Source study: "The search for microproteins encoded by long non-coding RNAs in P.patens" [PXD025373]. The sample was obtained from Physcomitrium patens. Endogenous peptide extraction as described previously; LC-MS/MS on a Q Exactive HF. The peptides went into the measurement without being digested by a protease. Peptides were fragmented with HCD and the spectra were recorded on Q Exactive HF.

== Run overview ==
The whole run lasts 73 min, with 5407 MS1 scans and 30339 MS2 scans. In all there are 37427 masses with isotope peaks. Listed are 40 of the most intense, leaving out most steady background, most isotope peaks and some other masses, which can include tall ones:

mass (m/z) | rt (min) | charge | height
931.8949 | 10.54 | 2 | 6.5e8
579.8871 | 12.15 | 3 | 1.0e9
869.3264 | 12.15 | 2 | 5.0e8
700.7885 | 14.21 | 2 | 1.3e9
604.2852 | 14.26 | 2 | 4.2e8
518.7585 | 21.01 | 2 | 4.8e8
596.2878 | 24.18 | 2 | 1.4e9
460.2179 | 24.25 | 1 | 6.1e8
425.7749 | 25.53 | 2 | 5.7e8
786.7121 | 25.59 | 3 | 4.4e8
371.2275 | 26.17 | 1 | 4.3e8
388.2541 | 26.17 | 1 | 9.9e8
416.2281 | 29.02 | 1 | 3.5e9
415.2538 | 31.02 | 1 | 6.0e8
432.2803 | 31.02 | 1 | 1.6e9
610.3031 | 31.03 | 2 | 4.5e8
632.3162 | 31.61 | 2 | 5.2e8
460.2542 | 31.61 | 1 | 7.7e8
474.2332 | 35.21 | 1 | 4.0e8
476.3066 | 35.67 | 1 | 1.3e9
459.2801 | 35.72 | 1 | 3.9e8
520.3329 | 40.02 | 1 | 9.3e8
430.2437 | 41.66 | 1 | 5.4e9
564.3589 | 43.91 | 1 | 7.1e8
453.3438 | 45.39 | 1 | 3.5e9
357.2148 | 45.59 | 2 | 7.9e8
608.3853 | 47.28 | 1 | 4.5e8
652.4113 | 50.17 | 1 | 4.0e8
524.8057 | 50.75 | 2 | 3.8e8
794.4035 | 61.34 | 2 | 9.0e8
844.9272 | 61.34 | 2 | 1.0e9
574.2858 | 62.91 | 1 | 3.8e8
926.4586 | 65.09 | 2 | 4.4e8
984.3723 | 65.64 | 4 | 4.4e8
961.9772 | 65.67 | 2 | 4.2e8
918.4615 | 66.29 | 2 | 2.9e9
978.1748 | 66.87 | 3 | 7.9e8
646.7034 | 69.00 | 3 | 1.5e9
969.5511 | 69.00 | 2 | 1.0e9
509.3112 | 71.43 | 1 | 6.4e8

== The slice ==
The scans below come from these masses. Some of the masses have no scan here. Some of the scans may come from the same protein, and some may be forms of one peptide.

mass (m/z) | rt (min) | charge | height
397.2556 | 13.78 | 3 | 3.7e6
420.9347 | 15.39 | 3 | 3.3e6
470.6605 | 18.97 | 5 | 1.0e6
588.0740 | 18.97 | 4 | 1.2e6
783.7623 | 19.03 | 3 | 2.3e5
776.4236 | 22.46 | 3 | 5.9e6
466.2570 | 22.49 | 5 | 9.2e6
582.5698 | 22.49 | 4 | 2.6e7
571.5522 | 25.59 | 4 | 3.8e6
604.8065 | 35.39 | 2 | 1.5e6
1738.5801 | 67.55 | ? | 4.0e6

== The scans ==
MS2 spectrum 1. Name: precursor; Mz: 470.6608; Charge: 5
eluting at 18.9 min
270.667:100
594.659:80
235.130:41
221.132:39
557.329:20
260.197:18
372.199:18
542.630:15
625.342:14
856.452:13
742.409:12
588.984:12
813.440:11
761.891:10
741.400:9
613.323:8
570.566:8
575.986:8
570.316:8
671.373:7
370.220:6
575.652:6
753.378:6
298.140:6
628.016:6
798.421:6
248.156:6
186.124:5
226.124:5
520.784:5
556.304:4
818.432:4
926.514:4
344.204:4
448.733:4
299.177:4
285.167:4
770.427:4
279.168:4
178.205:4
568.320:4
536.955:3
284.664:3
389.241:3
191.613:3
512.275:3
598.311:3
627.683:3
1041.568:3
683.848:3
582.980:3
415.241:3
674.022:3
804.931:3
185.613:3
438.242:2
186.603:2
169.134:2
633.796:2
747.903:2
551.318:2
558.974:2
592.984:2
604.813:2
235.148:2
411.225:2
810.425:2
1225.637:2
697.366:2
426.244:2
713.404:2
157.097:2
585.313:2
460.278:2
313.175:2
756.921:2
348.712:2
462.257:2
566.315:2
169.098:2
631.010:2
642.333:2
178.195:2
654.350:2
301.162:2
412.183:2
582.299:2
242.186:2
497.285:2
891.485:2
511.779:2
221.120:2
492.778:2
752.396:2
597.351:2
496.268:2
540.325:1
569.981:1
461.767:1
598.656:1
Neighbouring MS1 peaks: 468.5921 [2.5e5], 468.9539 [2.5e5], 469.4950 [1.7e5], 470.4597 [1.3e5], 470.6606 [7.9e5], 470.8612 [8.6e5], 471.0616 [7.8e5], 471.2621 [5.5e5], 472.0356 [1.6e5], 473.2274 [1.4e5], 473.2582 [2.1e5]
Ions assigned:
- y2, 260.197
- y3, 389.241
- y4, 460.278
- y5, 557.329
- y5++, 279.168
- y6, 671.373
- y7, 742.409
- y8, 856.452
- y9++, 492.778
- y10, 1041.568
- y15++, 813.440
- y15+++, 542.630
- y16+++, 575.652
- y17++, 891.485
- y17+++, 594.659
- y18+++, 627.683
- b3, 285.167
- b4, 372.199
- b4++, 186.603
- b5++, 235.130
- b6, 568.320
- b6++, 284.664
- b7, 625.342
- b7++, 313.175
- b20+++, 654.350
- b21+++, 697.366
- y2-H2O, 242.186
- y14-NH3++, 747.903
- y15-NH3++, 804.931
- b5-H2O++, 226.124
- a4, 344.204
- a6, 540.325
- a7, 597.351
- int. VG, 157.097
- int. PA, 169.098
- int. GK, 186.124
- int. PAE, 298.140
- int. GRS, 301.162
- int. PAEL, 411.225
- int. NPAE, 412.183
- y16+++ 13C, 575.986
- y18+++ 13C, 628.016
Rank 1: AGRSPVGVNNRSIGKNANPAELK (high, 99%)

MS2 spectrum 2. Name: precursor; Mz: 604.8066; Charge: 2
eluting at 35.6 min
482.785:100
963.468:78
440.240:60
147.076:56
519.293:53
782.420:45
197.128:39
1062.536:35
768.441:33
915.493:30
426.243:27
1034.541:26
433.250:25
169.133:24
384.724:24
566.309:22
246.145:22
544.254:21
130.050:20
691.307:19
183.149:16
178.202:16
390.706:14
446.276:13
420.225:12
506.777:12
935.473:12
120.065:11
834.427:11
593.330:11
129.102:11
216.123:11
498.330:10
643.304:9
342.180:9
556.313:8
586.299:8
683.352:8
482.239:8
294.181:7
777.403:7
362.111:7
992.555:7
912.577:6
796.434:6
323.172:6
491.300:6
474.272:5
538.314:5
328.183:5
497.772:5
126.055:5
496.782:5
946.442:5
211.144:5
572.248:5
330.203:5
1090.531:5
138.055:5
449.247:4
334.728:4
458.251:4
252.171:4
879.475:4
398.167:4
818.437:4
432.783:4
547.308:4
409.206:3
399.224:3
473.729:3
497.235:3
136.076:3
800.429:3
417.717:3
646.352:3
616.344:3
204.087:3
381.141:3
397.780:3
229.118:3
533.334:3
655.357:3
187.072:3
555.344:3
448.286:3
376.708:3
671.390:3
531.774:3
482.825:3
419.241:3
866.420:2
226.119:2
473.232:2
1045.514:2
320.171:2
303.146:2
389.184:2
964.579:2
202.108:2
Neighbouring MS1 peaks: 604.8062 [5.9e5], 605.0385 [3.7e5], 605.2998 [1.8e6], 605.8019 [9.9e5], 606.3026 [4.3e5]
Ions assigned:
- y1, 147.076
- y2, 246.145
- y6, 643.304
- b2, 320.171
- b3, 419.241
- b4, 566.309
- b6, 777.403
- b7, 834.427
- b7++, 417.717
- b8, 963.468
- b8++, 482.239
- b9, 1062.536
- b9++, 531.774
- y1-NH3, 130.050
- y2-NH3, 229.118
- b2-NH3, 303.146
- b7-NH3++, 409.206
- b8-NH3, 946.442
- b8-H2O++, 473.232
- b8-NH3++, 473.729
- b9-NH3, 1045.514
- a4, 538.314
- a8, 935.473
- a9, 1034.541
- int. PNGE, 398.167
- int. PNGEV, 497.235
- immonium Y, 136.076
Rank 1: YRVFPNGEVQ (fairly high, 95%)

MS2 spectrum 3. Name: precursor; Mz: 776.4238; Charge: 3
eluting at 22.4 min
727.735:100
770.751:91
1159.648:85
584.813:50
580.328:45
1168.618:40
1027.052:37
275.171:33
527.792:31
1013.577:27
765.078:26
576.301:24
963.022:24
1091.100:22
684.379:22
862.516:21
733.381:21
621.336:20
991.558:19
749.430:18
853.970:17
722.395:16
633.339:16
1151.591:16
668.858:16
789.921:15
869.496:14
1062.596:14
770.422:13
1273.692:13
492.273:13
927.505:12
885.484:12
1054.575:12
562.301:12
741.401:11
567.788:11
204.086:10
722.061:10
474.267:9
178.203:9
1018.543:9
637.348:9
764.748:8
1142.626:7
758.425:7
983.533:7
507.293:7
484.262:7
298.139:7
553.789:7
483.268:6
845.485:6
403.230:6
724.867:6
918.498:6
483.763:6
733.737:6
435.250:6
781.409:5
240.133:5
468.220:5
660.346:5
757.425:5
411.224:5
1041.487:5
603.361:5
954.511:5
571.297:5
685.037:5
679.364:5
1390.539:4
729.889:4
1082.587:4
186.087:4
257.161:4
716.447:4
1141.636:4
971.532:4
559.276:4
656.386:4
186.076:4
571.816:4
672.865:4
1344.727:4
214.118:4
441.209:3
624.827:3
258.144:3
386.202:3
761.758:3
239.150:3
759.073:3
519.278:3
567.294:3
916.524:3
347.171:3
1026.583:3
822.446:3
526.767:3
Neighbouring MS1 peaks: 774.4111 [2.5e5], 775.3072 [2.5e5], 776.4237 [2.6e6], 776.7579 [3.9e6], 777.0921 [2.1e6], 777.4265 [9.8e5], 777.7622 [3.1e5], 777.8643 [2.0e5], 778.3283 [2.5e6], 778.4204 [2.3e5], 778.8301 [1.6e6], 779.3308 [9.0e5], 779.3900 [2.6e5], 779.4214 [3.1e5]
Ions assigned:
- y2, 275.171
- y3, 403.230
- y4, 474.267
- y5, 621.336
- y6, 749.430
- y7, 862.516
- y8, 991.558
- y9, 1062.596
- y10, 1159.648
- y10++, 580.328
- y11, 1273.692
- y11++, 637.348
- y12, 1344.727
- y12++, 672.865
- y13++, 729.889
- y15++, 822.446
- b2, 214.118
- b4, 484.262
- b5, 571.297
- b6, 684.379
- b7, 741.401
- b8, 869.496
- b8++, 435.250
- b9, 983.533
- b9++, 492.273
- b10, 1054.575
- b10++, 527.792
- b11, 1168.618
- b11++, 584.813
- b12++, 633.339
- b13++, 668.858
- b14++, 733.381
- b15++, 789.921
- b16++, 853.970
- b17++, 927.505
- b18++, 963.022
- b19++, 1027.052
- b20++, 1091.100
- y2-H2O, 257.161
- y2-NH3, 258.144
- y3-NH3, 386.202
- y7-NH3, 845.485
- y10-H2O, 1141.636
- y10-NH3, 1142.626
- y10-NH3++, 571.816
- b9-H2O++, 483.268
- b9-NH3++, 483.763
- b10-NH3++, 519.278
- b11-NH3, 1151.591
- b11-NH3++, 576.301
- b12-NH3++, 624.827
- b13-NH3++, 660.346
- b14-NH3++, 724.867
- b15-NH3++, 781.409
- b17-H2O++, 918.498
- b18-NH3++, 954.511
- b19-NH3++, 1018.543
- b20-NH3++, 1082.587
- a6, 656.386
- a10, 1026.583
- prec-H2O+++, 770.422
- prec-NH3+++, 770.751
- int. NA, 186.087
- int. PAE, 298.139
- int. FAQ, 347.171
- int. PAEL, 411.224
Rank 1: VNNRSIGKNANPAELKFAQKQ (high, 99%)

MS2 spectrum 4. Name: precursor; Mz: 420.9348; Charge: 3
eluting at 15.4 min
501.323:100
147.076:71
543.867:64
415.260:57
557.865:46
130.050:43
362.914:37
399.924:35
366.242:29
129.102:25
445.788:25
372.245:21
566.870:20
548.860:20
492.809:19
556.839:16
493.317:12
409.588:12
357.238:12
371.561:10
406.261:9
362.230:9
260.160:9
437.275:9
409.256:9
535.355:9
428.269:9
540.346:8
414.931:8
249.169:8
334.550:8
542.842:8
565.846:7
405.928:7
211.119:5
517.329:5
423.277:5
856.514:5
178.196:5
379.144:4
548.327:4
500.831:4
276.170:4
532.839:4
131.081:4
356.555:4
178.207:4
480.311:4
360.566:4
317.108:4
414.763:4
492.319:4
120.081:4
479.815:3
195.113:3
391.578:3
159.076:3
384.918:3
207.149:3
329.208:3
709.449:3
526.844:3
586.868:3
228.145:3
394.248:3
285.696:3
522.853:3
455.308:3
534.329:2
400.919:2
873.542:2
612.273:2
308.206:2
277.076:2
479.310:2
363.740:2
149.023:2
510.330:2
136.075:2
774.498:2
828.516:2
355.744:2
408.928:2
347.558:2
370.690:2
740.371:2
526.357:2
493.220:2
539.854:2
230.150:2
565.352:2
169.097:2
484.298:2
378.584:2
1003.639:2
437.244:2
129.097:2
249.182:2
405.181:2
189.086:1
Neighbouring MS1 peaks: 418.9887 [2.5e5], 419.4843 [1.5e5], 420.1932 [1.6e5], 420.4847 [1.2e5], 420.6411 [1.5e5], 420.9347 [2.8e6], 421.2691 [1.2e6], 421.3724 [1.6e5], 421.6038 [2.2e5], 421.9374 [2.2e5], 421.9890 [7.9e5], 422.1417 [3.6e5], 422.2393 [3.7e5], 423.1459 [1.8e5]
Ions assigned:
- y1, 147.076
- y2, 260.160
- y8++, 517.329
- b2, 228.145
- b4++, 249.169
- b6++, 363.740
- b7, 873.542
- b7++, 437.275
- b8++, 501.323
- b9++, 557.865
- y1-NH3, 130.050
- y9-NH3++, 586.868
- b2-NH3, 211.119
- b6-NH3, 709.449
- b7-NH3, 856.514
- b7-H2O++, 428.269
- b8-H2O++, 492.319
- b8-NH3++, 492.809
- b9-H2O++, 548.860
- prec-H2O+++, 414.931
- prec-NH3+++, 415.260
- int. TK, 230.150
- int. KF, 276.170
- immonium F, 120.081
Rank 1: ARLRTKFKIQ (fairly high, 95%)

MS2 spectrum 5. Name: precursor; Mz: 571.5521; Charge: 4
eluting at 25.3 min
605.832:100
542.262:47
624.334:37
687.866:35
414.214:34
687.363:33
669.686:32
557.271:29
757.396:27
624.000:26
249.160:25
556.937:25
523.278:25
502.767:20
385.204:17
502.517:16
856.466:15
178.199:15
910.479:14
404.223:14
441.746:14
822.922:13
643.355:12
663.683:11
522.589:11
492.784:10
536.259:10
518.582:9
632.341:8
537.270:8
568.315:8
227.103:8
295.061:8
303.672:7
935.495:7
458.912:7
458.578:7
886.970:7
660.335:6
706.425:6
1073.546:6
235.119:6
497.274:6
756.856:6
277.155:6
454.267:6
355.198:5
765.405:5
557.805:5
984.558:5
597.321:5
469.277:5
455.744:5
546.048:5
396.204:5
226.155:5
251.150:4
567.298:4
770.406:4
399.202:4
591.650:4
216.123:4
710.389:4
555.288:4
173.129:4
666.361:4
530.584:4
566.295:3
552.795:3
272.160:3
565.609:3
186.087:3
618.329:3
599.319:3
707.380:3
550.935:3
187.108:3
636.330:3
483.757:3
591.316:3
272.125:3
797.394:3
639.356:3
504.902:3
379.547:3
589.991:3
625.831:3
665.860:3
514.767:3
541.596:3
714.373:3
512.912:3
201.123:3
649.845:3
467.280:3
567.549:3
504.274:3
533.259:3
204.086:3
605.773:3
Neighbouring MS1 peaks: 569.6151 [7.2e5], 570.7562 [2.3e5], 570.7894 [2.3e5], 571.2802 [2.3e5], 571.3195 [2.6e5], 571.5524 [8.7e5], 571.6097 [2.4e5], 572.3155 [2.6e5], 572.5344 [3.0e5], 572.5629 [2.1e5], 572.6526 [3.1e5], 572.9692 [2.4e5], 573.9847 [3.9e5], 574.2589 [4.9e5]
Ions assigned:
- y3, 272.160
- y7, 643.355
- y8, 757.396
- y9, 856.466
- y10, 984.558
- y10++, 492.784
- y12++, 605.832
- y12+++, 404.223
- y13++, 687.363
- y13+++, 458.578
- y15++, 765.405
- y16++, 822.922
- y17++, 886.970
- y17+++, 591.650
- y18++, 935.495
- y18+++, 624.000
- y19+++, 669.686
- y19++++, 502.517
- y20+++, 707.380
- b2, 277.155
- b3, 414.214
- b5, 639.356
- b8, 910.479
- b8++, 455.744
- b9, 1073.546
- b9++, 537.270
- b12++, 714.373
- y6-NH3, 555.288
- y12-NH3++, 597.321
- b3-H2O, 396.204
- a2, 249.160
- prec-NH3++++, 567.298
- int. NA, 186.087
- int. PK, 226.155
- int. PE, 227.103
- int. HP, 235.119
- int. LH, 251.150
- int. DGV, 272.125
- int. PEK, 355.198
- int. PEKV, 454.267
- int. PKDGV, 497.274
- int. PKDGVY, 660.335
- y13+++ 13C, 458.912
- y19++++ 13C, 502.767
- prec-NH3++++ 13C, 567.549
- y18+++ 13C, 624.334
- y13++ 13C, 687.866
Rank 1: YLHPKDGVYPEKVNAGRSPVG (high, 99%)

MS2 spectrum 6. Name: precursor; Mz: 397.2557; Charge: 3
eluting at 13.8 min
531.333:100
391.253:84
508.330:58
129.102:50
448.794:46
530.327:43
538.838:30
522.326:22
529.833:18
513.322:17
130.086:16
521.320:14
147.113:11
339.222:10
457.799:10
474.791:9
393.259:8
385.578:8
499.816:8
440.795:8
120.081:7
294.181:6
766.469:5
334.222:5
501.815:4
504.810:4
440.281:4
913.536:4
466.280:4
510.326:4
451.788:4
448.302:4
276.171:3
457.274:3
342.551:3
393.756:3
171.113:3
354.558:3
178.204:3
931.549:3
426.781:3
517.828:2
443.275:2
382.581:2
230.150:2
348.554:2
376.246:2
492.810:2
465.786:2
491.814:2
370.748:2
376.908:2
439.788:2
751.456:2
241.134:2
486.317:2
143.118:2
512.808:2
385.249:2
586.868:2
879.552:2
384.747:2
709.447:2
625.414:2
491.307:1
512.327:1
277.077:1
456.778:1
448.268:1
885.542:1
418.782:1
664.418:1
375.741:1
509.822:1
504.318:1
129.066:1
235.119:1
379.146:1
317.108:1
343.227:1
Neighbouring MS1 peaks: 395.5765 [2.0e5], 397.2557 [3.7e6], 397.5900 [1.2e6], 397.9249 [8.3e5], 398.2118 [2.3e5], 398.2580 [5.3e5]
Ions assigned:
- y1, 147.113
- y2, 294.181
- y8++, 510.326
- y9++, 538.838
- b2, 171.113
- b6++, 334.222
- b7++, 384.747
- b8++, 448.794
- b9++, 522.326
- y1-H2O, 129.102
- y1-NH3, 130.086
- y2-H2O, 276.171
- y8-NH3++, 501.815
- y9-H2O++, 529.833
- y9-NH3++, 530.327
- b7-NH3, 751.456
- b7-H2O++, 375.741
- b8-NH3, 879.552
- b8-H2O++, 439.788
- b8-NH3++, 440.281
- b9-H2O++, 513.322
- a2, 143.118
- prec-H2O+++, 391.253
- int. GA, 129.066
- int. TK, 230.150
- immonium F, 120.081
Rank 1: LGARLRTKFK (fairly high, 95%)

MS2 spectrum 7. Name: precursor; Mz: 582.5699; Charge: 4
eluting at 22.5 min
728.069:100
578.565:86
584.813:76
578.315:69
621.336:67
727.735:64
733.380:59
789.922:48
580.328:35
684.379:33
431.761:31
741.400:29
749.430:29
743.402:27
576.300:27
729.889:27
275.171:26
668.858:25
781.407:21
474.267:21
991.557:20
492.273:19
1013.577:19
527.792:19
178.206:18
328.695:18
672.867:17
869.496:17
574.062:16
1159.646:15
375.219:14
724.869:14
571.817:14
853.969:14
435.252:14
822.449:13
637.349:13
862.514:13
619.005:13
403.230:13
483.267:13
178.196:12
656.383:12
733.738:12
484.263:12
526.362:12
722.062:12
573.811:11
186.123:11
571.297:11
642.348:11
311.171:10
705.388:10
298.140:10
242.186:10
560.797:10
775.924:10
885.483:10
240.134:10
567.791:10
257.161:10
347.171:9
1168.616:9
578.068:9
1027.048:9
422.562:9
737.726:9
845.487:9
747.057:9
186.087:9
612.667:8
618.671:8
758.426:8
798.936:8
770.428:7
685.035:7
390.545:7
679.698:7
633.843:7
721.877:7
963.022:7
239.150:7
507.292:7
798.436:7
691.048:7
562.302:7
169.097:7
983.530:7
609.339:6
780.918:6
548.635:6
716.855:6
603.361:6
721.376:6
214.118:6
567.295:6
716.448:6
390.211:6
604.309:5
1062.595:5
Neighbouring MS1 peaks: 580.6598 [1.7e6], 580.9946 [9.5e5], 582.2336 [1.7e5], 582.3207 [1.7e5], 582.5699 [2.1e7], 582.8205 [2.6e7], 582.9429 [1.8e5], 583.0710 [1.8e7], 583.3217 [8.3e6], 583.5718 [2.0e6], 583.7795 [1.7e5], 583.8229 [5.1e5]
Same neutral mass as scan 3, in a different charge state and at about the same time. The peaks in common include scan 3's y8, y9, y10, y10++, y11++, y12++, y13++ and y15++.
Ions assigned:
- y2, 275.171
- y3, 403.230
- y4, 474.267
- y5, 621.336
- y5++, 311.171
- y6, 749.430
- y6++, 375.219
- y7, 862.514
- y7++, 431.761
- y8, 991.557
- y9, 1062.595
- y10, 1159.646
- y10++, 580.328
- y11++, 637.349
- y12++, 672.867
- y13++, 729.889
- y15++, 822.449
- y15+++, 548.635
- y19+++, 705.388
- y20+++, 743.402
- b2, 214.118
- b4, 484.263
- b5, 571.297
- b6, 684.379
- b7, 741.400
- b8, 869.496
- b8++, 435.252
- b9, 983.530
- b9++, 492.273
- b10++, 527.792
- b11, 1168.616
- b11++, 584.813
- b11+++, 390.211
- b12+++, 422.562
- b13++, 668.858
- b14++, 733.380
- b15++, 789.922
- b16++, 853.969
- b17+++, 618.671
- b18++, 963.022
- b18+++, 642.348
- b19++, 1027.048
- b19+++, 685.035
- b20+++, 727.735
- y2-H2O, 257.161
- y5-NH3, 604.309
- y7-NH3, 845.487
- y10-NH3++, 571.817
- y13-NH3++, 721.376
- b9-H2O++, 483.267
- b11-NH3++, 576.300
- b14-NH3++, 724.869
- b15-H2O++, 780.918
- b15-NH3++, 781.407
- a2, 186.123
- a6, 656.383
- prec-H2O++++, 578.068
- prec-NH3++++, 578.315
- int. PA, 169.097
- int. NA, 186.087
- int. LK, 242.186
- int. PAE, 298.140
- int. FAQ, 347.171
- b11+++ 13C, 390.545
- prec-NH3++++ 13C, 578.565
- b17+++ 13C, 619.005
- y13-NH3++ 13C, 721.877
- b20+++ 13C, 728.069
Rank 1: VNNRSIGKNANPAELKFAQKQ (high, 99%)

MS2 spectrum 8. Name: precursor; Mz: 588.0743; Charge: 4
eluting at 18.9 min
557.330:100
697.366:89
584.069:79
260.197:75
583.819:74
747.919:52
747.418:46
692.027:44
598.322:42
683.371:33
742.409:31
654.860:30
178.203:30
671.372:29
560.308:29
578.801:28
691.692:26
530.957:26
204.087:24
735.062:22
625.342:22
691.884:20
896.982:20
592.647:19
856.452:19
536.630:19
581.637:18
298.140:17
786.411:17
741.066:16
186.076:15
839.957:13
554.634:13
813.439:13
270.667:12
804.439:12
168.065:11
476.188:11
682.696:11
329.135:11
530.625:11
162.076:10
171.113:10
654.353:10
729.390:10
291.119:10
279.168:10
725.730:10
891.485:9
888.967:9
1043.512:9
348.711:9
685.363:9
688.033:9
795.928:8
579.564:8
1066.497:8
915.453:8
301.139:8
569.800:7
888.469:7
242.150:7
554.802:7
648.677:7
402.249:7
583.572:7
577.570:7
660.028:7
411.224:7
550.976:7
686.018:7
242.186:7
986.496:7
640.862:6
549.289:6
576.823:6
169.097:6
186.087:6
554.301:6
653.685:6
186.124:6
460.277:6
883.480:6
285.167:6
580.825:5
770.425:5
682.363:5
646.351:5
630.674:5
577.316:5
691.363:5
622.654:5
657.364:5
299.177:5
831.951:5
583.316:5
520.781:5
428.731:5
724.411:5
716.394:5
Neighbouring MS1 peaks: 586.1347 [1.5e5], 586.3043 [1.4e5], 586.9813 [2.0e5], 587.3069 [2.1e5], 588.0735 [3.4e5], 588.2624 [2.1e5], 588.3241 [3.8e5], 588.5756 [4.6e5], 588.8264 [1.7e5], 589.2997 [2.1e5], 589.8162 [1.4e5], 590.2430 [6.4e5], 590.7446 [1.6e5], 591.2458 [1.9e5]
Same neutral mass as scan 1, in a different charge state and at about the same time. The peaks in common include that scan's y4, y5, y5++, y6, y7, y8, y15++ and y17++.
Ions assigned:
- y2, 260.197
- y4, 460.277
- y5, 557.330
- y5++, 279.168
- y6, 671.372
- y7, 742.409
- y8, 856.452
- y8++, 428.731
- y15++, 813.439
- y17++, 891.485
- y19+++, 660.028
- b3, 285.167
- b7, 625.342
- b8, 724.411
- b11++, 554.802
- b12++, 598.322
- b13++, 654.860
- b14++, 683.371
- b15++, 747.418
- b16++, 804.439
- b16+++, 536.630
- b17++, 839.957
- b17+++, 560.308
- b18++, 896.982
- b19+++, 630.674
- b20+++, 654.353
- b21+++, 697.366
- b22+++, 735.062
- y2-H2O, 242.186
- b13-NH3++, 646.351
- b16-NH3++, 795.928
- b18-NH3++, 888.469
- prec-H2O++++, 583.572
- prec-NH3++++, 583.819
- int. PA, 169.097
- int. IG, 171.113
- int. NA, 186.087
- int. GK, 186.124
- int. PAE, 298.140
- int. PAEL, 411.224
- prec-NH3++++ 13C, 584.069
- b15++ 13C, 747.919
- b18-NH3++ 13C, 888.967
Rank 1: AGRSPVGVNNRSIGKNANPAELK (high, 99%)

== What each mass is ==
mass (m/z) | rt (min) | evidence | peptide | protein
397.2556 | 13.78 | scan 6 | LGARLRTKFK | Photosystem I reaction center subunit II, chloroplastic (A0A2K1KTI1)
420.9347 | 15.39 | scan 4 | ARLRTKFKIQ | Photosystem I reaction center subunit II, chloroplastic (A0A2K1KTI1)
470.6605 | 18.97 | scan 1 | AGRSPVGVNNRSIGKNANPAELK | Photosystem I reaction center subunit II, chloroplastic (A0A2K1KTI1)
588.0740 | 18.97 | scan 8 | AGRSPVGVNNRSIGKNANPAELK | Photosystem I reaction center subunit II, chloroplastic (A0A2K1KTI1)
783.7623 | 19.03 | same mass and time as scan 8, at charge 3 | AGRSPVGVNNRSIGKNANPAELK | Photosystem I reaction center subunit II, chloroplastic (A0A2K1KTI1)
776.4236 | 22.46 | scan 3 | VNNRSIGKNANPAELKFAQKQ | Photosystem I reaction center subunit II, chloroplastic (A0A2K1KTI1)
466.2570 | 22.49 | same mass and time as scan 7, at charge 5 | VNNRSIGKNANPAELKFAQKQ | Photosystem I reaction center subunit II, chloroplastic (A0A2K1KTI1)
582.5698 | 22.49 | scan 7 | VNNRSIGKNANPAELKFAQKQ | Photosystem I reaction center subunit II, chloroplastic (A0A2K1KTI1)
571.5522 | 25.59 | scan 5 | YLHPKDGVYPEKVNAGRSPVG | Photosystem I reaction center subunit II, chloroplastic (A0A2K1KTI1)
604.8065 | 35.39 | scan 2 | YRVFPNGEVQ | Photosystem I reaction center subunit II, chloroplastic (A0A2K1KTI1)
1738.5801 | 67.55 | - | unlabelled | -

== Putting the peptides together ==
- Scans 1, 2, 3, 4, 5, 6, 7 and 8: 6 peptides of Photosystem I reaction center subunit II, chloroplastic (LOC112280092, A0A2K1KTI1). These scans cover residues 147-158 and 162-213 of its 217 residues.